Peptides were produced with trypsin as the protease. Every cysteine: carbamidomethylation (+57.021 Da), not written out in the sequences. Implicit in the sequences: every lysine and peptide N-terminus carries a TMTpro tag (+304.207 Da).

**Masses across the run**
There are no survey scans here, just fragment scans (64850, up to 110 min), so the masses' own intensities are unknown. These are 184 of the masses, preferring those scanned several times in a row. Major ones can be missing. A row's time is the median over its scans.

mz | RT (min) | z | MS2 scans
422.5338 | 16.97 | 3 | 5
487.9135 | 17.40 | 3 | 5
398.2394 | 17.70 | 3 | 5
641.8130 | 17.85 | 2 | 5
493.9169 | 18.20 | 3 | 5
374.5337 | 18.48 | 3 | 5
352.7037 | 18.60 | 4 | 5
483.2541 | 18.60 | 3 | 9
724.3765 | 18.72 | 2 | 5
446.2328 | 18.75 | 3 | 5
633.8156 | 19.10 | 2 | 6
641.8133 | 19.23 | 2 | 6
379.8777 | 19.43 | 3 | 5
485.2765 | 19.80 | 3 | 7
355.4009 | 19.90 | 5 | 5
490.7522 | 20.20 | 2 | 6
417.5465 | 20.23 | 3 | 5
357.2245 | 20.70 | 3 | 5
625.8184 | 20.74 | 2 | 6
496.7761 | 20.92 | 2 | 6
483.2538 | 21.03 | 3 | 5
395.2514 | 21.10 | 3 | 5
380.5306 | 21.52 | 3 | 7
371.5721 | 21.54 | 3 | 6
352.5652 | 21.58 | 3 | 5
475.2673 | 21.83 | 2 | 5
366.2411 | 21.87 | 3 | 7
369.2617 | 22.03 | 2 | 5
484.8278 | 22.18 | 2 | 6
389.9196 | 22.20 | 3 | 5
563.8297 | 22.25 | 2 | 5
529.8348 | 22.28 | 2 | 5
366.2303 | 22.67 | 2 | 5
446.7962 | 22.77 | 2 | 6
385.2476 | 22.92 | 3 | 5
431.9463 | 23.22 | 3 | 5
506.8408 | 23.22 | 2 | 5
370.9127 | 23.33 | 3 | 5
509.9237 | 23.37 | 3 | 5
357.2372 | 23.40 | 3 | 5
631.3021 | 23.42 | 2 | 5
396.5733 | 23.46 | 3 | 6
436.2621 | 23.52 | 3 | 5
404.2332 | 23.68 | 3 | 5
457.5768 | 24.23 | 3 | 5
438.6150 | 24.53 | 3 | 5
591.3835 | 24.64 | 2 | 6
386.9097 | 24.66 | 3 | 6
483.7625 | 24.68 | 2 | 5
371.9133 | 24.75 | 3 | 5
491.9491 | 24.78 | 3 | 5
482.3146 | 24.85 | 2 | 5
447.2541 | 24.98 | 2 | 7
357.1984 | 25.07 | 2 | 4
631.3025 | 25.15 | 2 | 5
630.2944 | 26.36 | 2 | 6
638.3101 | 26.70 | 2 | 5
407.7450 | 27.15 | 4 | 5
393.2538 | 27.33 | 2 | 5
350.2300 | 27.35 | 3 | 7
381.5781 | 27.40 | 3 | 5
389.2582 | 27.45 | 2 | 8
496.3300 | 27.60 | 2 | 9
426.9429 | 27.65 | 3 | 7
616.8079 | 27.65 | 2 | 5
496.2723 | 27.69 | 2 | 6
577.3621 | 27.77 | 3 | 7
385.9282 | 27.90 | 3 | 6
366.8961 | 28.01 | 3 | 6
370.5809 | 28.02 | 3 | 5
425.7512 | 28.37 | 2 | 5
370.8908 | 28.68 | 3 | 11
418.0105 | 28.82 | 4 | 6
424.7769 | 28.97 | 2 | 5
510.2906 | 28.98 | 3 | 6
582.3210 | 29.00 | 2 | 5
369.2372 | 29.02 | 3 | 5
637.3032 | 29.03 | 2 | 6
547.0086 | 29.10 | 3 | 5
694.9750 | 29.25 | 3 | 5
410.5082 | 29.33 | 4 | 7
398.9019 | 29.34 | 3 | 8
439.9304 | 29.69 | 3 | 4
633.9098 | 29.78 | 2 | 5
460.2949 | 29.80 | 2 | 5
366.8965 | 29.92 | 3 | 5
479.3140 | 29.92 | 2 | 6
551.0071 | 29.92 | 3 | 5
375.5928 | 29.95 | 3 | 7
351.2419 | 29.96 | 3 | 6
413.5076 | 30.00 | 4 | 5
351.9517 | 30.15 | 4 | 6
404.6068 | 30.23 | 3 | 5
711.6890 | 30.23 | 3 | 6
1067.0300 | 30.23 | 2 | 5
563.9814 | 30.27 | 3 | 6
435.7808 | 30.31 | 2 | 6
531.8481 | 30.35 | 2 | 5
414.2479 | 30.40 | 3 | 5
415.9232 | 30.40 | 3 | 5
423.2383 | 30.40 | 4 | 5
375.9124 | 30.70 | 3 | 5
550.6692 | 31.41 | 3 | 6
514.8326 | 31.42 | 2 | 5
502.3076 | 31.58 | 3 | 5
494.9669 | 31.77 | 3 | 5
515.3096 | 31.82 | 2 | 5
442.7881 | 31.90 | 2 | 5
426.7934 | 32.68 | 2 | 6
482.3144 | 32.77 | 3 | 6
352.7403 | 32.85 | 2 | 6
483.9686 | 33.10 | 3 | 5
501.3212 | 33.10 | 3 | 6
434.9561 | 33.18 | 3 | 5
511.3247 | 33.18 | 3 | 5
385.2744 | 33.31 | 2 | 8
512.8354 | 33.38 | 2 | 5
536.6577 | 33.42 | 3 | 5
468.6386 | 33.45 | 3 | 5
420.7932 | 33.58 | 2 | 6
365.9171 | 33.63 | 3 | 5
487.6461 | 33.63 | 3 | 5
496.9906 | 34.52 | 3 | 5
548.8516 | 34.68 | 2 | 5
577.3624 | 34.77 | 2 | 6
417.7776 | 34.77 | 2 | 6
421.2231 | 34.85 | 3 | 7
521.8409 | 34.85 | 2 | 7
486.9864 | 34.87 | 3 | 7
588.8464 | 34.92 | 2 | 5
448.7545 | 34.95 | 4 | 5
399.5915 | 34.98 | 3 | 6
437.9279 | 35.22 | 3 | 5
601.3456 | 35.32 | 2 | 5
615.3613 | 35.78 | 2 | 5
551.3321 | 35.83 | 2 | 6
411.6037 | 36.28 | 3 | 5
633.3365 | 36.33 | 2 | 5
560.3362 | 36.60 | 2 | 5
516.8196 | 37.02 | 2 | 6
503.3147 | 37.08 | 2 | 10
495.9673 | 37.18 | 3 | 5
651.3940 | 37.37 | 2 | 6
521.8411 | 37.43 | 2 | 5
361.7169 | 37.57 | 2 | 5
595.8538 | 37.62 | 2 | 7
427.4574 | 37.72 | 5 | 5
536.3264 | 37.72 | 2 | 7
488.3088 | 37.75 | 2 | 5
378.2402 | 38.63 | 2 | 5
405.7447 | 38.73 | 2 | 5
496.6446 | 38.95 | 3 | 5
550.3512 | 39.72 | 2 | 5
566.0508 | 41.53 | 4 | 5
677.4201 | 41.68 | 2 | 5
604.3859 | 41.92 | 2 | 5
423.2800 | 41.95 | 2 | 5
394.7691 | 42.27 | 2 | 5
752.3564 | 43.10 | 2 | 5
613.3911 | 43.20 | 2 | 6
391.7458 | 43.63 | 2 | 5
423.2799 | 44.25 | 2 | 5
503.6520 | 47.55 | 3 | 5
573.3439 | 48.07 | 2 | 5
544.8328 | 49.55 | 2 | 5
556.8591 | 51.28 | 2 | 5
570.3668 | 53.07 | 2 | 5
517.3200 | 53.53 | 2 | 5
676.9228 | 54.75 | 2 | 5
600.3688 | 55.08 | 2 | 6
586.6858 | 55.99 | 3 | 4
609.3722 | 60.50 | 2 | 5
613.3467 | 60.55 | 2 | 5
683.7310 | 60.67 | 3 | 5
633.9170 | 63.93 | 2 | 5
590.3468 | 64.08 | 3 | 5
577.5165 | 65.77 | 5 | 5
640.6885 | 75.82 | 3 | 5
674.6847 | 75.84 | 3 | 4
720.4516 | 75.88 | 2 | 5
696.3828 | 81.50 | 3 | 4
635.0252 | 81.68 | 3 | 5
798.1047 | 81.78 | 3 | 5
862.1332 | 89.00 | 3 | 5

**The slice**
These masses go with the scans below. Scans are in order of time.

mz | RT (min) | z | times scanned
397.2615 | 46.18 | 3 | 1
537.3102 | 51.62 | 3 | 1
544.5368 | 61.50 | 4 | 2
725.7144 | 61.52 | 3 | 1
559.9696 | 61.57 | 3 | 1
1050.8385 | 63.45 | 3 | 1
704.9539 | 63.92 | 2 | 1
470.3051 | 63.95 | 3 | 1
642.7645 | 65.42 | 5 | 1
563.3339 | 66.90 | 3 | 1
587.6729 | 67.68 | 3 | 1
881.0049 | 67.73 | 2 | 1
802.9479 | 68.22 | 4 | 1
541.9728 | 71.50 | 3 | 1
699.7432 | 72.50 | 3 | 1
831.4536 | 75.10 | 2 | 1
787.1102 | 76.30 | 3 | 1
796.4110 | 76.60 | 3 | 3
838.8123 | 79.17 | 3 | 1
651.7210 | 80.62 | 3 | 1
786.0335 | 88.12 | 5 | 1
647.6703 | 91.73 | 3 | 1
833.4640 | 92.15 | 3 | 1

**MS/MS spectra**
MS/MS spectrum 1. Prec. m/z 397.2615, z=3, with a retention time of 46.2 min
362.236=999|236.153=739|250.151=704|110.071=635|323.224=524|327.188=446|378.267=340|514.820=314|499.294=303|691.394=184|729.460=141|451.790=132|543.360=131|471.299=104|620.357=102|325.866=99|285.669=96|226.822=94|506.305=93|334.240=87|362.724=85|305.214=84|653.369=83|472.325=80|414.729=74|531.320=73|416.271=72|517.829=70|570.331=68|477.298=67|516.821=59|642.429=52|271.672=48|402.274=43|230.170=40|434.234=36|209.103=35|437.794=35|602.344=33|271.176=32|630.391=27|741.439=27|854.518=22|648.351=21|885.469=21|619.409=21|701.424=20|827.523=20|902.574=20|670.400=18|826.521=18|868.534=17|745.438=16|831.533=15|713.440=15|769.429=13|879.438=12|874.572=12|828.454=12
Leading candidate: RSVAIALR
Certainty: very likely, 90%
Competing matches: none
Ions assigned:
362.236=999 n/a|236.153=739 n/a|250.151=704 n/a|110.071=635 n/a|323.224=524 n/a|327.188=446 n/a|378.267=340 n/a|514.820=314 n/a|499.294=303 n/a|691.394=184 n/a|729.460=141 y7|451.790=132 b6 2+|543.360=131 y5|471.299=104 n/a|620.357=102 n/a|325.866=99 n/a|285.669=96 n/a|226.822=94 n/a|506.305=93 n/a|334.240=87 n/a|362.724=85 n/a|305.214=84 whole tag|653.369=83 n/a|472.325=80 y4|414.729=74 n/a|531.320=73 b2-NH3|416.271=72 b5 2+|517.829=70 n/a|570.331=68 n/a|477.298=67 n/a|516.821=59 n/a|642.429=52 y6|271.672=48 n/a|402.274=43 n/a|230.170=40 n/a|434.234=36 n/a|209.103=35 n/a|437.794=35 n/a|602.344=33 n/a|271.176=32 y2-NH3|630.391=27 b3-NH3|741.439=27 n/a|854.518=22 n/a|648.351=21 n/a|885.469=21 n/a|619.409=21 n/a|701.424=20 b4-NH3|827.523=20 n/a|902.574=20 b6|670.400=18 n/a|826.521=18 n/a|868.534=17 n/a|745.438=16 n/a|831.533=15 b5|713.440=15 n/a|769.429=13 n/a|879.438=12 n/a|874.572=12 a6|828.454=12 n/a

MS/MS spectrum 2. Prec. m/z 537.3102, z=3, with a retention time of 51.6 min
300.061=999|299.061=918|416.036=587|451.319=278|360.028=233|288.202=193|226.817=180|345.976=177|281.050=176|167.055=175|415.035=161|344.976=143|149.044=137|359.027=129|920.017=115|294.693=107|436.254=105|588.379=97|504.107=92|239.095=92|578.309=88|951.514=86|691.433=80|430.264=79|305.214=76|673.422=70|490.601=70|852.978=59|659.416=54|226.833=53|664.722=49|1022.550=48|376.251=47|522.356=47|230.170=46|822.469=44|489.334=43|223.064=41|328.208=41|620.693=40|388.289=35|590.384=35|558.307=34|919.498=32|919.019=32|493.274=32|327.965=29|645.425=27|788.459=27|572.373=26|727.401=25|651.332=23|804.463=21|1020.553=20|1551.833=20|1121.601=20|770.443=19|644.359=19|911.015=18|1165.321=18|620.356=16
Leading candidate: ALTTMEAHK
Certainty: near certain, 99%
Competing matches: none
Ions assigned:
300.061=999 n/a|299.061=918 n/a|416.036=587 n/a|451.319=278 y1|360.028=233 n/a|288.202=193 n/a|226.817=180 n/a|345.976=177 n/a|281.050=176 n/a|167.055=175 n/a|415.035=161 n/a|344.976=143 n/a|149.044=137 n/a|359.027=129 n/a|920.017=115 n/a|294.693=107 y2 2+|436.254=105 n/a|588.379=97 y2|504.107=92 n/a|239.095=92 n/a|578.309=88 n/a|951.514=86 b6|691.433=80 b4|430.264=79 n/a|305.214=76 whole tag|673.422=70 b4-H2O|490.601=70 n/a|852.978=59 n/a|659.416=54 y3|226.833=53 n/a|664.722=49 n/a|1022.550=48 b7|376.251=47 b1|522.356=47 n/a|230.170=46 n/a|822.469=44 b5|489.334=43 b2|223.064=41 n/a|328.208=41 n/a|620.693=40 n/a|388.289=35 n/a|590.384=35 b3|558.307=34 n/a|919.498=32 y5|919.019=32 n/a|493.274=32 n/a|327.965=29 n/a|645.425=27 n/a|788.459=27 y4|572.373=26 b3-H2O|727.401=25 n/a|651.332=23 n/a|804.463=21 b5-H2O|1020.553=20 y6|1551.833=20 n/a|1121.601=20 y7|770.443=19 y4-H2O|644.359=19 n/a|911.015=18 n/a|1165.321=18 n/a|620.356=16 n/a

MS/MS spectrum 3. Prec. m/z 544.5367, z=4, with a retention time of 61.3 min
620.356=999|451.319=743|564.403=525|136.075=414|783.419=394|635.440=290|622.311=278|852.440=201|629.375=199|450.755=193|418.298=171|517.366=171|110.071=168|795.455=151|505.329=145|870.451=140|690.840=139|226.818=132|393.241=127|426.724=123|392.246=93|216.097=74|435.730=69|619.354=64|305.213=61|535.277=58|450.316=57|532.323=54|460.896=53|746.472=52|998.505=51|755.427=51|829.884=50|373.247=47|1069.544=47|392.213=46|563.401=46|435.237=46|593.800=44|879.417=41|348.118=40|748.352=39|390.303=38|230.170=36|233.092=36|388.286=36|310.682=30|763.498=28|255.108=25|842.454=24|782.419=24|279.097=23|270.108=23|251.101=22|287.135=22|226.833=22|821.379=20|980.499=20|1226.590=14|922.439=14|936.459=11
Leading candidate: LVYDHGGNDDRPPLFR
Certainty: near certain, 99%
Competing matches: none
Ions assigned:
620.356=999 n/a|451.319=743 n/a|564.403=525 n/a|136.075=414 immonium Y|783.419=394 n/a|635.440=290 n/a|622.311=278 y11 2+|852.440=201 n/a|629.375=199 y5|450.755=193 y7 2+|418.298=171 b1|517.366=171 b2|110.071=168 immonium H|795.455=151 b4|505.329=145 n/a|870.451=140 n/a|690.840=139 y12 2+|226.818=132 n/a|393.241=127 y6 2+|426.724=123 n/a|392.246=93 n/a|216.097=74 n/a|435.730=69 n/a|619.354=64 n/a|305.213=61 whole tag|535.277=58 n/a|450.316=57 n/a|532.323=54 y4|460.896=53 y12 3+|746.472=52 n/a|998.505=51 y8-NH3|755.427=51 n/a|829.884=50 y14 2+|373.247=47 n/a|1069.544=47 n/a|392.213=46 n/a|563.401=46 n/a|435.237=46 n/a|593.800=44 y10 2+|879.417=41 y15 2+|348.118=40 n/a|748.352=39 y13 2+|390.303=38 a1|230.170=36 n/a|233.092=36 n/a|388.286=36 n/a|310.682=30 n/a|763.498=28 n/a|255.108=25 n/a|842.454=24 n/a|782.419=24 n/a|279.097=23 n/a|270.108=23 n/a|251.101=22 n/a|287.135=22 n/a|226.833=22 n/a|821.379=20 y14-NH3 2+|980.499=20 n/a|1226.590=14 y11-NH3|922.439=14 n/a|936.459=11 n/a

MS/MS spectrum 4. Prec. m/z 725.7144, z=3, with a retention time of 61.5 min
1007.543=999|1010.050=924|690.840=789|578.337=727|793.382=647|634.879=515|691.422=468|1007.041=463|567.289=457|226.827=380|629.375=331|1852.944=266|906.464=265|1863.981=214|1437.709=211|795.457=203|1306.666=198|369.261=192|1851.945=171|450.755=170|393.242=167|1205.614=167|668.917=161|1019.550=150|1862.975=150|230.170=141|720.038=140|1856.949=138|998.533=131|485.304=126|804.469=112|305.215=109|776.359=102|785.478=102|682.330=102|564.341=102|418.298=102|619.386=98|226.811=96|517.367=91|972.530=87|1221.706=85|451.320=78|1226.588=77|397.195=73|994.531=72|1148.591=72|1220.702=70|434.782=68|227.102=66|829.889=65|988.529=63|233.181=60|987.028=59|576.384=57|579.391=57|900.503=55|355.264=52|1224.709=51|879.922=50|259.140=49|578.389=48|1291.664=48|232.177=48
The same neutral mass as scan 3, in a different charge state and at about the same time. Recurring here: scan 3's b1, b2, b4, y5, y6 2+, y7 2+, y12 2+ and y14 2+.
Leading candidate: LVYDHGGNDDRPPLFR
Certainty: very likely, 90%
Competing matches: none
Ions assigned:
1007.543=999 n/a|1010.050=924 n/a|690.840=789 y12 2+|578.337=727 n/a|793.382=647 n/a|634.879=515 n/a|691.422=468 n/a|1007.041=463 n/a|567.289=457 n/a|226.827=380 n/a|629.375=331 y5|1852.944=266 n/a|906.464=265 n/a|1863.981=214 n/a|1437.709=211 n/a|795.457=203 b4|1306.666=198 n/a|369.261=192 n/a|1851.945=171 n/a|450.755=170 y7 2+|393.242=167 y6 2+|1205.614=167 n/a|668.917=161 n/a|1019.550=150 n/a|1862.975=150 n/a|230.170=141 n/a|720.038=140 prec-NH3 3+|1856.949=138 n/a|998.533=131 n/a|485.304=126 n/a|804.469=112 n/a|305.215=109 whole tag|776.359=102 n/a|785.478=102 y6|682.330=102 y12-NH3 2+|564.341=102 n/a|418.298=102 b1|619.386=98 n/a|226.811=96 n/a|517.367=91 b2|972.530=87 n/a|1221.706=85 n/a|451.320=78 n/a|1226.588=77 y11-NH3|397.195=73 n/a|994.531=72 n/a|1148.591=72 n/a|1220.702=70 n/a|434.782=68 n/a|227.102=66 n/a|829.889=65 y14 2+|988.529=63 n/a|233.181=60 n/a|987.028=59 n/a|576.384=57 n/a|579.391=57 n/a|900.503=55 y7|355.264=52 n/a|1224.709=51 n/a|879.922=50 n/a|259.140=49 n/a|578.389=48 n/a|1291.664=48 n/a|232.177=48 n/a
Looks chimeric with: KMTGEILPEYQTR [z=3] - y4 (567.289), y6 (793.382), y7 (906.464), y8 (1019.550), y9 (1148.591), y10 (1205.614), y11 (1306.666), y12 (1437.709)

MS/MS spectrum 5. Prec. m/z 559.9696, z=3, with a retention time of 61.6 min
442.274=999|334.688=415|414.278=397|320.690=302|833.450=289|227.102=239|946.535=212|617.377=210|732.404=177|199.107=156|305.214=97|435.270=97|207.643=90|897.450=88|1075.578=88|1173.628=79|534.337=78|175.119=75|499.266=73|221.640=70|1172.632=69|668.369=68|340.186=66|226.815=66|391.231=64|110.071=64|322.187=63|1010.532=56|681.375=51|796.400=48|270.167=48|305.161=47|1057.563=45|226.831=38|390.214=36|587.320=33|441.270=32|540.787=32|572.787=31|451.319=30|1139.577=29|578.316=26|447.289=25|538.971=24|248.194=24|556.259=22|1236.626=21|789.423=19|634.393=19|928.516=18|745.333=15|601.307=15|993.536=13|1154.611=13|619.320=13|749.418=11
Leading candidate: HPELTDM[+15.9949]VIFR
Certainty: near certain, 99%
Competing matches: none
Ions assigned:
442.274=999 b1|334.688=415 b3 2+|414.278=397 a1|320.690=302 n/a|833.450=289 y7-CH4SO|227.102=239 PE internal|946.535=212 y8-CH4SO|617.377=210 y5-CH4SO|732.404=177 y6-CH4SO|199.107=156 PE-CO internal|305.214=97 whole tag|435.270=97 y3|207.643=90 n/a|897.450=88 y7|1075.578=88 y9-CH4SO|1173.628=79 y10-CH4SO 13C|534.337=78 y4|175.119=75 y1|499.266=73 b6 2+|221.640=70 b1 2+|1172.632=69 y10-CH4SO|668.369=68 b3|340.186=66 PEL internal|226.815=66 n/a|391.231=64 b4 2+|110.071=64 immonium H|322.187=63 y2|1010.532=56 y8|681.375=51 y5|796.400=48 y6|270.167=48 b2 2+|305.161=47 y2-NH3|1057.563=45 n/a|226.831=38 n/a|390.214=36 n/a|587.320=33 n/a|441.270=32 n/a|540.787=32 n/a|572.787=31 b7 2+|451.319=30 n/a|1139.577=29 y9|578.316=26 n/a|447.289=25 n/a|538.971=24 n/a|248.194=24 n/a|556.259=22 PELTD internal|1236.626=21 y10|789.423=19 n/a|634.393=19 n/a|928.516=18 n/a|745.333=15 n/a|601.307=15 n/a|993.536=13 n/a|1154.611=13 n/a|619.320=13 n/a|749.418=11 n/a

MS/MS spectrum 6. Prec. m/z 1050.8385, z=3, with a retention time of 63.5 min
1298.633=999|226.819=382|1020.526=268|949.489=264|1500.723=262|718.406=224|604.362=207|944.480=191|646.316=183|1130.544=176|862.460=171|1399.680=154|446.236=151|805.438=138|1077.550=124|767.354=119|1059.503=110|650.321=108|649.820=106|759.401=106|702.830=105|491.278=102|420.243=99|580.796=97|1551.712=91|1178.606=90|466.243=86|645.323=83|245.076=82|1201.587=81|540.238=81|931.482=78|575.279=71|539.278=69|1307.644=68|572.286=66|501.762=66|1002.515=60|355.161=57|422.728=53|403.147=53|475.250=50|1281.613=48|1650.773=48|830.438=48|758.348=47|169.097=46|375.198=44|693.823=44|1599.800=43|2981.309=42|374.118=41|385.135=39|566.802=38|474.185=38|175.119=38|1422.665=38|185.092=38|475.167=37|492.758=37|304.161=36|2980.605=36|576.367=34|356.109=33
Leading candidate: DALNSGSAGTEDEVTTPAADNAIAEAAER
Certainty: near certain, 99%
Competing matches: none
Ions assigned:
1298.633=999 y13|226.819=382 n/a|1020.526=268 b8|949.489=264 b7|1500.723=262 y15|718.406=224 b4|604.362=207 b3|944.480=191 y9|646.316=183 y6|1130.544=176 y11|862.460=171 b6|1399.680=154 y14|446.236=151 y4|805.438=138 b5|1077.550=124 b9|767.354=119 n/a|1059.503=110 y10|650.321=108 y13 2+ 13C|649.820=106 y13 2+|759.401=106 y7|702.830=105 n/a|491.278=102 b2|420.243=99 b1|580.796=97 n/a|1551.712=91 b13|1178.606=90 b10|466.243=86 n/a|645.323=83 n/a|245.076=82 ED internal|1201.587=81 y12|540.238=81 PAADNA internal|931.482=78 b7-H2O|575.279=71 y5|539.278=69 n/a|1307.644=68 b11|572.286=66 n/a|501.762=66 n/a|1002.515=60 b8-H2O|355.161=57 PAAD internal|422.728=53 n/a|403.147=53 GTED internal|475.250=50 n/a|1281.613=48 y13-NH3|1650.773=48 b14|830.438=48 y8|758.348=47 n/a|169.097=46 PA internal|375.198=44 y3|693.823=44 n/a|1599.800=43 y16|2981.309=42 n/a|374.118=41 EDE internal|385.135=39 n/a|566.802=38 n/a|474.185=38 n/a|175.119=38 y1|1422.665=38 b12|185.092=38 n/a|475.167=37 TEDE internal|492.758=37 n/a|304.161=36 y2|2980.605=36 n/a|576.367=34 a3|356.109=33 EDE-H2O internal

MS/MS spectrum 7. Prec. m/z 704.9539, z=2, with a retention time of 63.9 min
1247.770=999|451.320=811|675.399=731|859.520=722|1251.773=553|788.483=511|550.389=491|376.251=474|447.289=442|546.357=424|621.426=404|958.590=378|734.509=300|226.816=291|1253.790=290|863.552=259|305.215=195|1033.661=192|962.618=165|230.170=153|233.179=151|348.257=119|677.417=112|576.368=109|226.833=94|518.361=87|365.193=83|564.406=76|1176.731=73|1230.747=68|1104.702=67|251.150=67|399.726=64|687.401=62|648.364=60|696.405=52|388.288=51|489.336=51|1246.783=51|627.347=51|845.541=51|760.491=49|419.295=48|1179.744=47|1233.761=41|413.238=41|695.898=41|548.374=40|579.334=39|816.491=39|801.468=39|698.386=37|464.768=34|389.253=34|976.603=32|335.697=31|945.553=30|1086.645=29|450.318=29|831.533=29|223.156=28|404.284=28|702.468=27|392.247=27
Leading candidate: AAVELAVK
Certainty: near certain, 99%
Competing matches: none
Ions assigned:
1247.770=999 n/a|451.320=811 y1|675.399=731 b4|859.520=722 b6|1251.773=553 n/a|788.483=511 b5|550.389=491 y2|376.251=474 b1|447.289=442 b2|546.357=424 b3|621.426=404 y3|958.590=378 b7|734.509=300 y4|226.816=291 n/a|1253.790=290 n/a|863.552=259 y5|305.215=195 whole tag|1033.661=192 y7|962.618=165 y6|230.170=153 n/a|233.179=151 n/a|348.257=119 a1|677.417=112 n/a|576.368=109 n/a|226.833=94 n/a|518.361=87 a3|365.193=83 n/a|564.406=76 n/a|1176.731=73 n/a|1230.747=68 n/a|1104.702=67 n/a|251.150=67 n/a|399.726=64 n/a|687.401=62 n/a|648.364=60 n/a|696.405=52 n/a|388.288=51 n/a|489.336=51 n/a|1246.783=51 n/a|627.347=51 n/a|845.541=51 y5-H2O|760.491=49 a5|419.295=48 a2|1179.744=47 n/a|1233.761=41 n/a|413.238=41 AVEL internal|695.898=41 n/a|548.374=40 n/a|579.334=39 n/a|816.491=39 n/a|801.468=39 n/a|698.386=37 n/a|464.768=34 n/a|389.253=34 n/a|976.603=32 n/a|335.697=31 n/a|945.553=30 n/a|1086.645=29 n/a|450.318=29 n/a|831.533=29 n/a|223.156=28 n/a|404.284=28 n/a|702.468=27 n/a|392.247=27 n/a

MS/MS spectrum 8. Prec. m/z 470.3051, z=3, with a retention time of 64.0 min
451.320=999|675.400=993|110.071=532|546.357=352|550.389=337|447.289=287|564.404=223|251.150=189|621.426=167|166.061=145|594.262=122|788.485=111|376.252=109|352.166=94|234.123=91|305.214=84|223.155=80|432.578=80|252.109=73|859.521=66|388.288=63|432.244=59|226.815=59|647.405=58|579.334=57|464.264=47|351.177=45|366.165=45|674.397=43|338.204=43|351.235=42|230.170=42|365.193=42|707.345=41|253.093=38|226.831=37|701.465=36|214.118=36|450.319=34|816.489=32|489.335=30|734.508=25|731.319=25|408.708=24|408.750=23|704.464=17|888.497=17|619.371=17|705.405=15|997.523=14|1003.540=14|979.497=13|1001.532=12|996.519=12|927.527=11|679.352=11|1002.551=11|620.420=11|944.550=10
The same neutral mass as scan 7, in a different charge state and at about the same time. Shared peaks include that scan's b3, b4, b5, b6, y1, y2, y3 and y4.
Leading candidate: AAVELAVK
Certainty: near certain, 99%
Competing matches: none
Ions assigned:
451.320=999 y1|675.400=993 b4|110.071=532 n/a|546.357=352 b3|550.389=337 y2|447.289=287 b2|564.404=223 n/a|251.150=189 n/a|621.426=167 y3|166.061=145 n/a|594.262=122 n/a|788.485=111 b5|376.252=109 b1|352.166=94 n/a|234.123=91 n/a|305.214=84 whole tag|223.155=80 n/a|432.578=80 n/a|252.109=73 n/a|859.521=66 b6|388.288=63 n/a|432.244=59 n/a|226.815=59 n/a|647.405=58 a4|579.334=57 n/a|464.264=47 n/a|351.177=45 n/a|366.165=45 n/a|674.397=43 n/a|338.204=43 n/a|351.235=42 n/a|230.170=42 n/a|365.193=42 n/a|707.345=41 n/a|253.093=38 n/a|226.831=37 n/a|701.465=36 n/a|214.118=36 n/a|450.319=34 n/a|816.489=32 n/a|489.335=30 n/a|734.508=25 y4|731.319=25 n/a|408.708=24 n/a|408.750=23 n/a|704.464=17 n/a|888.497=17 n/a|619.371=17 n/a|705.405=15 n/a|997.523=14 n/a|1003.540=14 n/a|979.497=13 n/a|1001.532=12 n/a|996.519=12 n/a|927.527=11 n/a|679.352=11 n/a|1002.551=11 n/a|620.420=11 n/a|944.550=10 n/a

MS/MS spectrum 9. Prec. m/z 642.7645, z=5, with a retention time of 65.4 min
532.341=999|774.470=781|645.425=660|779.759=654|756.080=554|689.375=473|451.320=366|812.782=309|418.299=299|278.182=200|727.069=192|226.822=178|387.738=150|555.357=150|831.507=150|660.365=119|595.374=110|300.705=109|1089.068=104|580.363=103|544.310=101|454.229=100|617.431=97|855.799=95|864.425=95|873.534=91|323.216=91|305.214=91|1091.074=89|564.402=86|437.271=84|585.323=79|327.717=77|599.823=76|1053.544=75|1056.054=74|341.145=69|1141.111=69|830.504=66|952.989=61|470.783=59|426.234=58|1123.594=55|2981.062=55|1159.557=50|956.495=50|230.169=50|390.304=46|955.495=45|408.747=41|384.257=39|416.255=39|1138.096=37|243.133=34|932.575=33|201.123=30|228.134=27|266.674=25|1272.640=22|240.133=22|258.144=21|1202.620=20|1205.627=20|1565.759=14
Leading candidate: LNIEVASISTENKDRDDHLK
Certainty: near certain, 99%
Competing matches: none
Ions assigned:
532.341=999 b2|774.470=781 b4|645.425=660 b3|779.759=654 y15 3+|756.080=554 y14 3+|689.375=473 y12 3+|451.320=366 y1|812.782=309 y16 3+|418.299=299 b1|278.182=200 n/a|727.069=192 y13 3+|226.822=178 n/a|387.738=150 n/a|555.357=150 n/a|831.507=150 n/a|660.365=119 y11 3+|595.374=110 n/a|300.705=109 n/a|1089.068=104 n/a|580.363=103 n/a|544.310=101 y6 2+|454.229=100 n/a|617.431=97 a3|855.799=95 y17 3+|864.425=95 n/a|873.534=91 b5|323.216=91 n/a|305.214=91 whole tag|1091.074=89 n/a|564.402=86 y2|437.271=84 n/a|585.323=79 n/a|327.717=77 n/a|599.823=76 n/a|1053.544=75 n/a|1056.054=74 n/a|341.145=69 n/a|1141.111=69 n/a|830.504=66 n/a|952.989=61 n/a|470.783=59 n/a|426.234=58 n/a|1123.594=55 n/a|2981.062=55 n/a|1159.557=50 n/a|956.495=50 n/a|230.169=50 n/a|390.304=46 a1|955.495=45 n/a|408.747=41 y4 2+|384.257=39 n/a|416.255=39 n/a|1138.096=37 n/a|243.133=34 IE internal|932.575=33 n/a|201.123=30 SI internal|228.134=27 NI internal|266.674=25 n/a|1272.640=22 n/a|240.133=22 VAS-H2O internal|258.144=21 VAS internal|1202.620=20 n/a|1205.627=20 n/a|1565.759=14 n/a

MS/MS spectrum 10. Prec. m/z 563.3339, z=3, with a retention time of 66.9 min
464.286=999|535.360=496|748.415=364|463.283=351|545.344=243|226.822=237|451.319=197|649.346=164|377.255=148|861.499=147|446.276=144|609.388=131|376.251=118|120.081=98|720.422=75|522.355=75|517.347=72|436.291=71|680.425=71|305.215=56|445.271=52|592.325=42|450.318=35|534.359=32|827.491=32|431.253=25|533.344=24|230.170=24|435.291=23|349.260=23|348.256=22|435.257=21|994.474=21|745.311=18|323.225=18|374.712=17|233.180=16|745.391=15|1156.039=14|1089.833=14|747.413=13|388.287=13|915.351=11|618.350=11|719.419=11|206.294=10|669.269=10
Leading candidate: TADGVIFASAK
Certainty: near certain, 98%
Competing matches: none
Ions assigned:
464.286=999 n/a|535.360=496 n/a|748.415=364 b5|463.283=351 n/a|545.344=243 n/a|226.822=237 n/a|451.319=197 y1|649.346=164 b4|377.255=148 n/a|861.499=147 b6|446.276=144 n/a|609.388=131 y3|376.251=118 n/a|120.081=98 immonium F|720.422=75 a5|522.355=75 y2|517.347=72 n/a|436.291=71 n/a|680.425=71 y4|305.215=56 whole tag|445.271=52 n/a|592.325=42 b3|450.318=35 n/a|534.359=32 n/a|827.491=32 y5|431.253=25 n/a|533.344=24 n/a|230.170=24 n/a|435.291=23 n/a|349.260=23 n/a|348.256=22 n/a|435.257=21 n/a|994.474=21 n/a|745.311=18 n/a|323.225=18 n/a|374.712=17 n/a|233.180=16 n/a|745.391=15 n/a|1156.039=14 n/a|1089.833=14 n/a|747.413=13 n/a|388.287=13 n/a|915.351=11 n/a|618.350=11 n/a|719.419=11 n/a|206.294=10 n/a|669.269=10 n/a

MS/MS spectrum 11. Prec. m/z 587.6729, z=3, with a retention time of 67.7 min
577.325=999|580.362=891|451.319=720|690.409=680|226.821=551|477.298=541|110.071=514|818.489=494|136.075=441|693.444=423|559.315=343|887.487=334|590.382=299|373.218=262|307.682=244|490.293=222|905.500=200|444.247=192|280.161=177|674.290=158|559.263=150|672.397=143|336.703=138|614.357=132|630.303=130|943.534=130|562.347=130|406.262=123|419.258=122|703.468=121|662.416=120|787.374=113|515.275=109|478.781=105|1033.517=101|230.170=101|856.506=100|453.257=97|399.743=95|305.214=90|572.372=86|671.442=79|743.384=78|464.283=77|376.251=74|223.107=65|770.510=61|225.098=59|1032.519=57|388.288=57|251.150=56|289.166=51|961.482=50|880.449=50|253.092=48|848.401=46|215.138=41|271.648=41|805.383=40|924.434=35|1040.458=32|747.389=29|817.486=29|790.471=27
Leading candidate: NASIQSYLEK
Certainty: near certain, 99%
Competing matches: none
Ions assigned:
577.325=999 b3|580.362=891 y2|451.319=720 y1|690.409=680 b4|226.821=551 n/a|477.298=541 n/a|110.071=514 n/a|818.489=494 n/a|136.075=441 immonium Y|693.444=423 y3|559.315=343 b3-H2O|887.487=334 b6-H2O|590.382=299 n/a|373.218=262 n/a|307.682=244 n/a|490.293=222 b2|905.500=200 b6|444.247=192 n/a|280.161=177 n/a|674.290=158 n/a|559.263=150 n/a|672.397=143 b4-H2O|336.703=138 n/a|614.357=132 n/a|630.303=130 n/a|943.534=130 y5|562.347=130 y2-H2O|406.262=123 n/a|419.258=122 b1|703.468=121 n/a|662.416=120 a4|787.374=113 n/a|515.275=109 n/a|478.781=105 n/a|1033.517=101 n/a|230.170=101 n/a|856.506=100 y4|453.257=97 n/a|399.743=95 n/a|305.214=90 whole tag|572.372=86 n/a|671.442=79 n/a|743.384=78 n/a|464.283=77 n/a|376.251=74 n/a|223.107=65 n/a|770.510=61 n/a|225.098=59 n/a|1032.519=57 n/a|388.288=57 n/a|251.150=56 n/a|289.166=51 n/a|961.482=50 n/a|880.449=50 n/a|253.092=48 n/a|848.401=46 n/a|215.138=41 n/a|271.648=41 n/a|805.383=40 n/a|924.434=35 n/a|1040.458=32 n/a|747.389=29 n/a|817.486=29 n/a|790.471=27 n/a

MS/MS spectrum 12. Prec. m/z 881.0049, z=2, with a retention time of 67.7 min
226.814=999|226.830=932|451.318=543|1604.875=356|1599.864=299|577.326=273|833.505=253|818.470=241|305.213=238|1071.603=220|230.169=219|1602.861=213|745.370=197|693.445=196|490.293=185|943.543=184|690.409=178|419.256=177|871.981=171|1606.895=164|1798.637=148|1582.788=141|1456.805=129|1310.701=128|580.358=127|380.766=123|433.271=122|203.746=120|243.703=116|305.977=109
Same neutral mass as scan 11, in a different charge state and at about the same time. The peaks in common include that scan's b1, b2, b3, b4, y1, y2, y3 and y5.
Leading candidate: NASIQSYLEK
Certainty: near certain, 99%
Competing matches: none
Ions assigned:
226.814=999 n/a|226.830=932 n/a|451.318=543 y1|1604.875=356 n/a|1599.864=299 n/a|577.326=273 b3|833.505=253 n/a|818.470=241 b5|305.213=238 whole tag|1071.603=220 y6|230.169=219 n/a|1602.861=213 n/a|745.370=197 n/a|693.445=196 y3|490.293=185 b2|943.543=184 y5|690.409=178 b4|419.256=177 b1|871.981=171 n/a|1606.895=164 n/a|1798.637=148 n/a|1582.788=141 n/a|1456.805=129 n/a|1310.701=128 b9|580.358=127 y2|380.766=123 n/a|433.271=122 n/a|203.746=120 n/a|243.703=116 n/a|305.977=109 n/a

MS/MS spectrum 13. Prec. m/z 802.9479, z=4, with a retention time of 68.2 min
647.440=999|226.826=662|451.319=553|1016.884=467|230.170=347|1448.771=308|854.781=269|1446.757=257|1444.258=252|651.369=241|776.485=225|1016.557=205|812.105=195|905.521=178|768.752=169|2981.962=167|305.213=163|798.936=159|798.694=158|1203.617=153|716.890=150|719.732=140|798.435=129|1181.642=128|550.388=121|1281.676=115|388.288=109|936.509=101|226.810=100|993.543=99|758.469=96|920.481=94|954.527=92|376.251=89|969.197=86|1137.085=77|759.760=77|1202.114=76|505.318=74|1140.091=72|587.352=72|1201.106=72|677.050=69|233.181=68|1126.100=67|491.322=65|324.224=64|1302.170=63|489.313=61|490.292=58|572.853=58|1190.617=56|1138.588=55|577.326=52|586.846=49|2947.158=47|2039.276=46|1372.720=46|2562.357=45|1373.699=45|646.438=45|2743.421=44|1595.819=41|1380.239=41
Leading candidate: ANSKYEMYKEFEEPVK
Certainty: near certain, 99%
Competing matches: none
Ions assigned:
647.440=999 y3|226.826=662 n/a|451.319=553 y1|1016.884=467 n/a|230.170=347 n/a|1448.771=308 n/a|854.781=269 b13 3+|1446.757=257 n/a|1444.258=252 n/a|651.369=241 b6 2+|776.485=225 y4|1016.557=205 n/a|812.105=195 n/a|905.521=178 y5|768.752=169 b11 3+|2981.962=167 n/a|305.213=163 whole tag|798.936=159 b8 2+ 13C|798.694=158 prec-NH3 4+|1203.617=153 n/a|716.890=150 b7 2+|719.732=140 b10 3+|798.435=129 b8 2+|1181.642=128 y7|550.388=121 y2|1281.676=115 b13 2+|388.288=109 n/a|936.509=101 n/a|226.810=100 n/a|993.543=99 n/a|758.469=96 y4-H2O|920.481=94 n/a|954.527=92 y10 2+|376.251=89 b1|969.197=86 n/a|1137.085=77 n/a|759.760=77 n/a|1202.114=76 n/a|505.318=74 b4 2+|1140.091=72 n/a|587.352=72 n/a|1201.106=72 n/a|677.050=69 n/a|233.181=68 n/a|1126.100=67 n/a|491.322=65 n/a|324.224=64 y3 2+|1302.170=63 n/a|489.313=61 n/a|490.292=58 b2|572.853=58 n/a|1190.617=56 n/a|1138.588=55 n/a|577.326=52 b3|586.846=49 b5 2+|2947.158=47 n/a|2039.276=46 n/a|1372.720=46 n/a|2562.357=45 b13|1373.699=45 n/a|646.438=45 n/a|2743.421=44 n/a|1595.819=41 b8|1380.239=41 n/a

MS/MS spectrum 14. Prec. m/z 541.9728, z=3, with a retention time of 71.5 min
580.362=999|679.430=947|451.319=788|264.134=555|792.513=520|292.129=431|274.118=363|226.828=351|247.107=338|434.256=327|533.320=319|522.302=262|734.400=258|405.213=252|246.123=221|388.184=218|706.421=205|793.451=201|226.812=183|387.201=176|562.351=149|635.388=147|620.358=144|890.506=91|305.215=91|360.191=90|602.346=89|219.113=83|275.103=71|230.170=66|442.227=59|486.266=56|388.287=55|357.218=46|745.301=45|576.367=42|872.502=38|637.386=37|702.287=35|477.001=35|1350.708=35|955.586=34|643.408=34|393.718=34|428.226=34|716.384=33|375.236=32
Leading candidate: EVSNPSAIFLSR
Certainty: near certain, 99%
Competing matches: none
Ions assigned:
580.362=999 n/a|679.430=947 n/a|451.319=788 n/a|264.134=555 n/a|792.513=520 n/a|292.129=431 n/a|274.118=363 n/a|226.828=351 n/a|247.107=338 n/a|434.256=327 b1|533.320=319 b2|522.302=262 y4|734.400=258 b4|405.213=252 n/a|246.123=221 n/a|388.184=218 n/a|706.421=205 y6|793.451=201 y7|226.812=183 n/a|387.201=176 n/a|562.351=149 n/a|635.388=147 y5|620.358=144 b3|890.506=91 y8|305.215=91 whole tag|360.191=90 n/a|602.346=89 b3-H2O|219.113=83 n/a|275.103=71 n/a|230.170=66 n/a|442.227=59 n/a|486.266=56 n/a|388.287=55 n/a|357.218=46 y3-H2O|745.301=45 n/a|576.367=42 n/a|872.502=38 y8-H2O|637.386=37 n/a|702.287=35 n/a|477.001=35 n/a|1350.708=35 n/a|955.586=34 n/a|643.408=34 n/a|393.718=34 n/a|428.226=34 n/a|716.384=33 b4-H2O|375.236=32 y3

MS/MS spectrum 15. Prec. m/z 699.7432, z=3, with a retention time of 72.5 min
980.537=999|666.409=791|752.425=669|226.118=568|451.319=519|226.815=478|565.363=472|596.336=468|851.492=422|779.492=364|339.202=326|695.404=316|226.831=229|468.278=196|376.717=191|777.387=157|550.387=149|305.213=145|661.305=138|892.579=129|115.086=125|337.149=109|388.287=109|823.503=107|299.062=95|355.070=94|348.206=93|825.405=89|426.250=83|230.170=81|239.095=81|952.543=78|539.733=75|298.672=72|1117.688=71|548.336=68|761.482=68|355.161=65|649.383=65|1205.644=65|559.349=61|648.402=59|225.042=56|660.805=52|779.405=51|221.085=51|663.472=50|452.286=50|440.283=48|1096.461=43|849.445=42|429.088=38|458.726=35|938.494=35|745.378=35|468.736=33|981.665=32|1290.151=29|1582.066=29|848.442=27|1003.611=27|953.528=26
Leading candidate: YQVGVEPQLLTNK
Certainty: near certain, 99%
Competing matches: none
Ions assigned:
980.537=999 b6|666.409=791 y3|752.425=669 b4|226.118=568 PQ internal|451.319=519 y1|226.815=478 n/a|565.363=472 y2|596.336=468 b2|851.492=422 b5|779.492=364 y4|339.202=326 PQL internal|695.404=316 b3|226.831=229 n/a|468.278=196 b1|376.717=191 n/a|777.387=157 n/a|550.387=149 n/a|305.213=145 whole tag|661.305=138 n/a|892.579=129 y5|115.086=125 n/a|337.149=109 EPQ-H2O internal|388.287=109 n/a|823.503=107 a5|299.062=95 n/a|355.070=94 n/a|348.206=93 n/a|825.405=89 n/a|426.250=83 n/a|230.170=81 n/a|239.095=81 n/a|952.543=78 a6|539.733=75 n/a|298.672=72 n/a|1117.688=71 y7|548.336=68 y2-NH3|761.482=68 y4-H2O|355.161=65 EPQ internal|649.383=65 y3-NH3|1205.644=65 b8|559.349=61 y7 2+|648.402=59 y3-H2O|225.042=56 n/a|660.805=52 n/a|779.405=51 n/a|221.085=51 n/a|663.472=50 n/a|452.286=50 PQLL internal|440.283=48 a1|1096.461=43 n/a|849.445=42 n/a|429.088=38 n/a|458.726=35 n/a|938.494=35 n/a|745.378=35 n/a|468.736=33 n/a|981.665=32 n/a|1290.151=29 n/a|1582.066=29 n/a|848.442=27 n/a|1003.611=27 y6-NH3|953.528=26 n/a

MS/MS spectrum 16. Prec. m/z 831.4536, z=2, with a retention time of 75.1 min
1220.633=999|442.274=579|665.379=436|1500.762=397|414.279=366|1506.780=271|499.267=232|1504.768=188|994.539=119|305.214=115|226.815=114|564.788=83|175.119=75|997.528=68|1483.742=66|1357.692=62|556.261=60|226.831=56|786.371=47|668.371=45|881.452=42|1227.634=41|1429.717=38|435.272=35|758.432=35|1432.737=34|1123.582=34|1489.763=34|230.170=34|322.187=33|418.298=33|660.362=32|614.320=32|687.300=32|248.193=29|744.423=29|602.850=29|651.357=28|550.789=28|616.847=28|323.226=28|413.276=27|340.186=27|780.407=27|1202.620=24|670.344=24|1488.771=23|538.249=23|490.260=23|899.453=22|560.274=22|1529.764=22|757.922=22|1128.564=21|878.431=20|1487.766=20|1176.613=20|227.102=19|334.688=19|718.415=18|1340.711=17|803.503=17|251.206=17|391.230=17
Against scan 5, the neutral mass is about 15.99 Da lighter. The peaks in common include that scan's b1, b3, b6 2+, y1, y2 and y3. Shifted by that mass, divided by the ion's charge: that scan's b7 2+ to 564.788, y5 to 665.379, y6 to 780.407, y7 to 881.452, y8 to 994.539.
Leading candidate: HPELTDMVIFR
Certainty: near certain, 99%
Competing matches: none
Ions assigned:
1220.633=999 y10|442.274=579 b1|665.379=436 y5|1500.762=397 n/a|414.279=366 a1|1506.780=271 n/a|499.267=232 b6 2+|1504.768=188 n/a|994.539=119 y8|305.214=115 whole tag|226.815=114 n/a|564.788=83 b7 2+|175.119=75 y1|997.528=68 b6|1483.742=66 n/a|1357.692=62 n/a|556.261=60 PELTD internal|226.831=56 n/a|786.371=47 n/a|668.371=45 b3|881.452=42 y7|1227.634=41 b8|1429.717=38 n/a|435.272=35 y3|758.432=35 n/a|1432.737=34 n/a|1123.582=34 y9|1489.763=34 n/a|230.170=34 n/a|322.187=33 y2|418.298=33 n/a|660.362=32 n/a|614.320=32 b8 2+|687.300=32 PELTDM internal|248.193=29 n/a|744.423=29 n/a|602.850=29 n/a|651.357=28 n/a|550.789=28 n/a|616.847=28 n/a|323.226=28 n/a|413.276=27 n/a|340.186=27 PEL internal|780.407=27 y6|1202.620=24 y10-H2O|670.344=24 n/a|1488.771=23 n/a|538.249=23 n/a|490.260=23 b6-H2O 2+|899.453=22 n/a|560.274=22 n/a|1529.764=22 n/a|757.922=22 n/a|1128.564=21 b7|878.431=20 n/a|1487.766=20 n/a|1176.613=20 n/a|227.102=19 PE internal|334.688=19 n/a|718.415=18 n/a|1340.711=17 b9|803.503=17 n/a|251.206=17 n/a|391.230=17 n/a

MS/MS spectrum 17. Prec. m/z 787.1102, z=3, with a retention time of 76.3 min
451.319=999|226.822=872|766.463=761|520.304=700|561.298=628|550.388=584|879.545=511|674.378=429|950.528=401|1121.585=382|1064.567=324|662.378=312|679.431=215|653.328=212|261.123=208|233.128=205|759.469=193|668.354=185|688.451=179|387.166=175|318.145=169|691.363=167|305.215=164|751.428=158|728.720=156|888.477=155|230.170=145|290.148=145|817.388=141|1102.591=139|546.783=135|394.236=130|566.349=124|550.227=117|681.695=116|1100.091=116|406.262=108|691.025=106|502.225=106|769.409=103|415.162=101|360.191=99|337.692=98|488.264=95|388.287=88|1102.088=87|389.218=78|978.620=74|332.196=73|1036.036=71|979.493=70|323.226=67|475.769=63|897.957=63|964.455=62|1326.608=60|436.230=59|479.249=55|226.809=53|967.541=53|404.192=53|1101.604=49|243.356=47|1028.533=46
Leading candidate: TNPGLYNGPYVISEVK
Certainty: near certain, 99%
Competing matches: none
Ions assigned:
451.319=999 y1|226.822=872 n/a|766.463=761 y4|520.304=700 b2|561.298=628 n/a|550.388=584 y2|879.545=511 y5|674.378=429 b4|950.528=401 b6|1121.585=382 b8|1064.567=324 b7|662.378=312 n/a|679.431=215 y3|653.328=212 n/a|261.123=208 PY internal|233.128=205 PY-CO internal|759.469=193 n/a|668.354=185 n/a|688.451=179 n/a|387.166=175 n/a|318.145=169 GPY internal|691.363=167 n/a|305.215=164 whole tag|751.428=158 n/a|728.720=156 n/a|888.477=155 n/a|230.170=145 n/a|290.148=145 n/a|817.388=141 n/a|1102.591=139 n/a|546.783=135 n/a|394.236=130 n/a|566.349=124 n/a|550.227=117 n/a|681.695=116 n/a|1100.091=116 n/a|406.262=108 b1|691.025=106 n/a|502.225=106 n/a|769.409=103 n/a|415.162=101 n/a|360.191=99 PYV internal|337.692=98 n/a|488.264=95 n/a|388.287=88 n/a|1102.088=87 n/a|389.218=78 n/a|978.620=74 y6|332.196=73 n/a|1036.036=71 n/a|979.493=70 n/a|323.226=67 n/a|475.769=63 n/a|897.957=63 n/a|964.455=62 n/a|1326.608=60 n/a|436.230=59 n/a|479.249=55 n/a|226.809=53 n/a|967.541=53 n/a|404.192=53 n/a|1101.604=49 n/a|243.356=47 n/a|1028.533=46 n/a

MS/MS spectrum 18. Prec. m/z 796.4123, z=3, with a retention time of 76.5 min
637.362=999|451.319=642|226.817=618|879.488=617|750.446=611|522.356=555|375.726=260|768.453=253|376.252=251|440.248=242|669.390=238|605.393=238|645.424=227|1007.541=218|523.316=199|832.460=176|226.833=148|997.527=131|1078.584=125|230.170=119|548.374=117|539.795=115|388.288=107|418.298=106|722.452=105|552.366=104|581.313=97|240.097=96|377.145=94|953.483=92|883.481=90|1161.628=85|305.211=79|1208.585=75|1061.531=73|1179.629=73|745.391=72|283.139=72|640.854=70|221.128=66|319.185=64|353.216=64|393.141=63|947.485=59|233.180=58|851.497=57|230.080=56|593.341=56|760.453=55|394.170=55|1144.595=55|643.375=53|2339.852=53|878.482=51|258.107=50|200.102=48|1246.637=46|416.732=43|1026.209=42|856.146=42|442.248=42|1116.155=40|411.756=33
Leading candidate: AFNIEQATFNDYM[+15.9949]AK
Certainty: near certain, 99%
Competing matches: none
Ions assigned:
637.362=999 b3|451.319=642 y1|226.817=618 n/a|879.488=617 b5|750.446=611 b4|522.356=555 y2|375.726=260 n/a|768.453=253 y4-CH4SO|376.252=251 b1|440.248=242 n/a|669.390=238 y3|605.393=238 y3-CH4SO|645.424=227 n/a|1007.541=218 b6|523.316=199 b2|832.460=176 y4|226.833=148 n/a|997.527=131 y6-CH4SO|1078.584=125 b7|230.170=119 n/a|548.374=117 n/a|539.795=115 n/a|388.288=107 n/a|418.298=106 n/a|722.452=105 a4|552.366=104 n/a|581.313=97 n/a|240.097=96 EQ-H2O internal|377.145=94 FND internal|953.483=92 n/a|883.481=90 y5-CH4SO|1161.628=85 b8-H2O|305.211=79 whole tag|1208.585=75 y7|1061.531=73 y6|1179.629=73 b8|745.391=72 n/a|283.139=72 n/a|640.854=70 n/a|221.128=66 n/a|319.185=64 n/a|353.216=64 n/a|393.141=63 NDY internal|947.485=59 y5|233.180=58 n/a|851.497=57 a5|230.080=56 n/a|593.341=56 n/a|760.453=55 n/a|394.170=55 n/a|1144.595=55 y7-CH4SO|643.375=53 n/a|2339.852=53 n/a|878.482=51 n/a|258.107=50 EQ internal|200.102=48 QA internal|1246.637=46 n/a|416.732=43 y4 2+|1026.209=42 n/a|856.146=42 n/a|442.248=42 n/a|1116.155=40 n/a|411.756=33 n/a

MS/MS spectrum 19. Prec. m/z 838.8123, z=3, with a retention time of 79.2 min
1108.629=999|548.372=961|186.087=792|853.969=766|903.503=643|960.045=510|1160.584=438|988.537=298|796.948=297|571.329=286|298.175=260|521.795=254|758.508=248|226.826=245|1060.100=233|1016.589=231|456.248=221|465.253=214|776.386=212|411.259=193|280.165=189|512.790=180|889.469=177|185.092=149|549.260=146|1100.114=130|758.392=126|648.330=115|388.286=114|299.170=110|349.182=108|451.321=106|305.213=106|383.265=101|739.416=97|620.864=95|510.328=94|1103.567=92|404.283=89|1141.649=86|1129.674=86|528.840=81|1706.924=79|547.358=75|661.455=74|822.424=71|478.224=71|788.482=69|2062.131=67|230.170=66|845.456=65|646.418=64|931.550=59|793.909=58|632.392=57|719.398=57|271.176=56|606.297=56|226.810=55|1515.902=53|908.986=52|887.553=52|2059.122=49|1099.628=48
Leading candidate: LGHTDTLVVCDAGLPIPK
Certainty: near certain, 99%
Competing matches: none
Ions assigned:
1108.629=999 n/a|548.372=961 y2|186.087=792 n/a|853.969=766 n/a|903.503=643 n/a|960.045=510 n/a|1160.584=438 n/a|988.537=298 n/a|796.948=297 n/a|571.329=286 b8 2+|298.175=260 n/a|521.795=254 b7 2+|758.508=248 y4|226.826=245 n/a|1060.100=233 n/a|1016.589=231 n/a|456.248=221 b6-H2O 2+|465.253=214 b6 2+|776.386=212 n/a|411.259=193 n/a|280.165=189 n/a|512.790=180 b7-H2O 2+|889.469=177 n/a|185.092=149 n/a|549.260=146 n/a|1100.114=130 n/a|758.392=126 b11 2+|648.330=115 n/a|388.286=114 n/a|299.170=110 n/a|349.182=108 n/a|451.321=106 y1|305.213=106 whole tag|383.265=101 n/a|739.416=97 n/a|620.864=95 b9 2+|510.328=94 n/a|1103.567=92 n/a|404.283=89 n/a|1141.649=86 b8|1129.674=86 n/a|528.840=81 n/a|1706.924=79 n/a|547.358=75 n/a|661.455=74 y3|822.424=71 b13 2+|478.224=71 n/a|788.482=69 n/a|2062.131=67 n/a|230.170=66 n/a|845.456=65 n/a|646.418=64 n/a|931.550=59 n/a|793.909=58 b12 2+|632.392=57 n/a|719.398=57 n/a|271.176=56 n/a|606.297=56 n/a|226.810=55 n/a|1515.902=53 n/a|908.986=52 n/a|887.553=52 n/a|2059.122=49 n/a|1099.628=48 n/a

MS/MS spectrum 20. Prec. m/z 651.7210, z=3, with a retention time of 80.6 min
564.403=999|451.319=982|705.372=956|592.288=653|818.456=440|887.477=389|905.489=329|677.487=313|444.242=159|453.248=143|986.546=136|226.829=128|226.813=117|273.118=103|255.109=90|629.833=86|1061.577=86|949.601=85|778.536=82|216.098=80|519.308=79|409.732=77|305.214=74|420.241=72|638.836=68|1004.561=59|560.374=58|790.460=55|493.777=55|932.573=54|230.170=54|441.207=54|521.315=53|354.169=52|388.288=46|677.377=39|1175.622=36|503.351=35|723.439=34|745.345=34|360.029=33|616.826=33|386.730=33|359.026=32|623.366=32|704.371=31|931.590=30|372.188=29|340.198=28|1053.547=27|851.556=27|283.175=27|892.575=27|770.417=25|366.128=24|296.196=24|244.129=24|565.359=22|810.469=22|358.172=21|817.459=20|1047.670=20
Leading candidate: DGDLISVGNTLIK
Certainty: near certain, 99%
Competing matches: none
Ions assigned:
564.403=999 y2|451.319=982 y1|705.372=956 b4|592.288=653 b3|818.456=440 b5|887.477=389 b6-H2O|905.489=329 b6|677.487=313 y3|444.242=159 n/a|453.248=143 n/a|986.546=136 b7-H2O|226.829=128 n/a|226.813=117 n/a|273.118=103 GNT internal|255.109=90 GNT-H2O internal|629.833=86 n/a|1061.577=86 b8|949.601=85 y6|778.536=82 y4|216.098=80 NT internal|519.308=79 n/a|409.732=77 n/a|305.214=74 whole tag|420.241=72 b1|638.836=68 n/a|1004.561=59 b7|560.374=58 n/a|790.460=55 a5|493.777=55 n/a|932.573=54 y6-NH3|230.170=54 n/a|441.207=54 n/a|521.315=53 n/a|354.169=52 n/a|388.288=46 n/a|677.377=39 a4|1175.622=36 b9|503.351=35 n/a|723.439=34 n/a|745.345=34 n/a|360.029=33 n/a|616.826=33 n/a|386.730=33 n/a|359.026=32 n/a|623.366=32 n/a|704.371=31 n/a|931.590=30 y6-H2O|372.188=29 VGNT internal|340.198=28 n/a|1053.547=27 n/a|851.556=27 n/a|283.175=27 n/a|892.575=27 y5|770.417=25 n/a|366.128=24 n/a|296.196=24 n/a|244.129=24 SVG internal|565.359=22 n/a|810.469=22 n/a|358.172=21 SVGN internal|817.459=20 n/a|1047.670=20 n/a

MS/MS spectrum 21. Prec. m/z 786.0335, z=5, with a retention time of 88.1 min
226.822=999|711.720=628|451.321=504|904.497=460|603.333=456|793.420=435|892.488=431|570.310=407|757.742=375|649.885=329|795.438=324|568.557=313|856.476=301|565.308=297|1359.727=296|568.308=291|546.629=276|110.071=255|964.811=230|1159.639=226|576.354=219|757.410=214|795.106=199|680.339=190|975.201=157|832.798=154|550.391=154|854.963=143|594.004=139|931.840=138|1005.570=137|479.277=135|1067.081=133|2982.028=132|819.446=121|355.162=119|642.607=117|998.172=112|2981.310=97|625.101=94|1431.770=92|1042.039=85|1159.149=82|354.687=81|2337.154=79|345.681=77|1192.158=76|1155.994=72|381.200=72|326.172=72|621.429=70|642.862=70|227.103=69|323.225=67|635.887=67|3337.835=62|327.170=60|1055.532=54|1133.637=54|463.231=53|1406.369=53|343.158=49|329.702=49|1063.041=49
Leading candidate: DADKLFHSDAVPIDHLIAPEQLVIDNIYR
Certainty: near certain, 99%
Competing matches: none
Ions assigned:
226.822=999 n/a|711.720=628 b14 3+|451.321=504 n/a|904.497=460 b11 2+|603.333=456 b11 3+|793.420=435 y6|892.488=431 y7|570.310=407 b10 3+|757.742=375 b15 3+ 13C|649.885=329 b6 2+|795.438=324 b16 3+ 13C|568.557=313 n/a|856.476=301 b18 3+|565.308=297 y4|1359.727=296 y11|568.308=291 n/a|546.629=276 b9 3+|110.071=255 immonium H|964.811=230 n/a|1159.639=226 n/a|576.354=219 b5 2+|757.410=214 b15 3+|795.106=199 b16 3+|680.339=190 y5|975.201=157 n/a|832.798=154 b17 3+|550.391=154 n/a|854.963=143 b10 2+|594.004=139 n/a|931.840=138 b20 3+|1005.570=137 y8|479.277=135 b7 3+|1067.081=133 b14 2+|2982.028=132 n/a|819.446=121 b9 2+|355.162=119 PEQ internal|642.607=117 n/a|998.172=112 n/a|2981.310=97 n/a|625.101=94 n/a|1431.770=92 n/a|1042.039=85 n/a|1159.149=82 n/a|354.687=81 n/a|2337.154=79 n/a|345.681=77 n/a|1192.158=76 b16 2+|1155.994=72 n/a|381.200=72 n/a|326.172=72 PID internal|621.429=70 n/a|642.862=70 n/a|227.103=69 PE internal|323.225=67 n/a|635.887=67 n/a|3337.835=62 n/a|327.170=60 n/a|1055.532=54 n/a|1133.637=54 y9|463.231=53 PIDH internal|1406.369=53 n/a|343.158=49 n/a|329.702=49 n/a|1063.041=49 n/a

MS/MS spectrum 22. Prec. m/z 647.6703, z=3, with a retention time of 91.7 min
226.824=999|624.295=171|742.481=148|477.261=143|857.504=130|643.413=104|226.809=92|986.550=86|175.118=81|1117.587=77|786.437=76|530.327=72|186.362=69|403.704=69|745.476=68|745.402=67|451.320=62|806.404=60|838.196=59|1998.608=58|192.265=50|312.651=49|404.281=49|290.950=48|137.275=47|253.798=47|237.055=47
Leading candidate: GDM[+15.9949]LSMEDVLEILR
Certainty: near certain, 99%
Competing matches: none
Ions assigned:
226.824=999 n/a|624.295=171 b3|742.481=148 y6|477.261=143 b2|857.504=130 y7|643.413=104 y5|226.809=92 n/a|986.550=86 y8|175.118=81 y1|1117.587=77 y9|786.437=76 n/a|530.327=72 y4|186.362=69 n/a|403.704=69 n/a|745.476=68 n/a|745.402=67 n/a|451.320=62 n/a|806.404=60 b5-H2O|838.196=59 n/a|1998.608=58 n/a|192.265=50 n/a|312.651=49 n/a|404.281=49 n/a|290.950=48 n/a|137.275=47 n/a|253.798=47 n/a|237.055=47 n/a

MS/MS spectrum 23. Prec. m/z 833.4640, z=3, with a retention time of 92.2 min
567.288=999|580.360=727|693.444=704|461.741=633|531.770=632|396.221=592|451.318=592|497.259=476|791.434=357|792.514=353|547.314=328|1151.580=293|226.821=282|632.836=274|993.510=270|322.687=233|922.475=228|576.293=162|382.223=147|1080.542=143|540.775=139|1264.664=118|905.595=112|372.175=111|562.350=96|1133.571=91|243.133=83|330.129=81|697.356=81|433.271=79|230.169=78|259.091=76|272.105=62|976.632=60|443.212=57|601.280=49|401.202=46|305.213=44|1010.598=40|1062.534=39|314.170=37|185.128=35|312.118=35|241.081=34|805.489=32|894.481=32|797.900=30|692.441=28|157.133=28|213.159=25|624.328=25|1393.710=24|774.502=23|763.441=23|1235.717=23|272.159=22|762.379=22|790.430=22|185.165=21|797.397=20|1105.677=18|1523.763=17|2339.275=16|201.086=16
Leading candidate: QNPFMASAIEEALVLEK
Certainty: near certain, 99%
Competing matches: none
Ions assigned:
567.288=999 n/a|580.360=727 y2|693.444=704 y3|461.741=633 n/a|531.770=632 n/a|396.221=592 n/a|451.318=592 y1|497.259=476 n/a|791.434=357 b4|792.514=353 y4|547.314=328 b2|1151.580=293 b8|226.821=282 n/a|632.836=274 n/a|993.510=270 b6|322.687=233 n/a|922.475=228 b5|576.293=162 n/a|382.223=147 n/a|1080.542=143 b7|540.775=139 n/a|1264.664=118 b9|905.595=112 y5|372.175=111 IEE internal|562.350=96 y2-H2O|1133.571=91 b8-H2O|243.133=83 IE internal|330.129=81 EEA internal|697.356=81 n/a|433.271=79 b1|230.169=78 n/a|259.091=76 EE internal|272.105=62 n/a|976.632=60 y6|443.212=57 AIEE internal|601.280=49 n/a|401.202=46 SAIE internal|305.213=44 whole tag|1010.598=40 n/a|1062.534=39 b7-H2O|314.170=37 AIE internal|185.128=35 AI internal|312.118=35 EEA-H2O internal|241.081=34 EE-H2O internal|805.489=32 n/a|894.481=32 a5|797.900=30 n/a|692.441=28 n/a|157.133=28 AI-CO internal|213.159=25 LV internal|624.328=25 n/a|1393.710=24 b10|774.502=23 y4-H2O|763.441=23 a4|1235.717=23 n/a|272.159=22 SAI internal|762.379=22 n/a|790.430=22 n/a|185.165=21 LV-CO internal|797.397=20 n/a|1105.677=18 y7|1523.763=17 n/a|2339.275=16 n/a|201.086=16 EA internal

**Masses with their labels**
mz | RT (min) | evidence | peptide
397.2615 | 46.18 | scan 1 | RSVAIALR
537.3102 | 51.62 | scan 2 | ALTTMEAHK
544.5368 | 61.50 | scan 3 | LVYDHGGNDDRPPLFR
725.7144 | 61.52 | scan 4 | LVYDHGGNDDRPPLFR
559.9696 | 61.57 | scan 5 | HPELTDM[+15.9949]VIFR
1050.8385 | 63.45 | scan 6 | DALNSGSAGTEDEVTTPAADNAIAEAAER
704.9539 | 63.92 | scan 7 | AAVELAVK
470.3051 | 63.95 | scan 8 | AAVELAVK
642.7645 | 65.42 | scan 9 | LNIEVASISTENKDRDDHLK
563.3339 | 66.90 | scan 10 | TADGVIFASAK
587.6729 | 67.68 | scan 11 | NASIQSYLEK
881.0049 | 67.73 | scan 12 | NASIQSYLEK
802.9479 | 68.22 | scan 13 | ANSKYEMYKEFEEPVK
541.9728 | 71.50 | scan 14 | EVSNPSAIFLSR
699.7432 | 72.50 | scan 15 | YQVGVEPQLLTNK
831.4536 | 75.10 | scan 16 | HPELTDMVIFR
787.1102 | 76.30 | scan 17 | TNPGLYNGPYVISEVK
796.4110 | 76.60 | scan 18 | AFNIEQATFNDYM[+15.9949]AK
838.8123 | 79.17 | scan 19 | LGHTDTLVVCDAGLPIPK
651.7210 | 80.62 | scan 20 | DGDLISVGNTLIK
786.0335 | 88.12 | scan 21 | DADKLFHSDAVPIDHLIAPEQLVIDNIYR
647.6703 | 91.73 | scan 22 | GDM[+15.9949]LSMEDVLEILR
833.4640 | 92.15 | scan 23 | QNPFMASAIEEALVLEK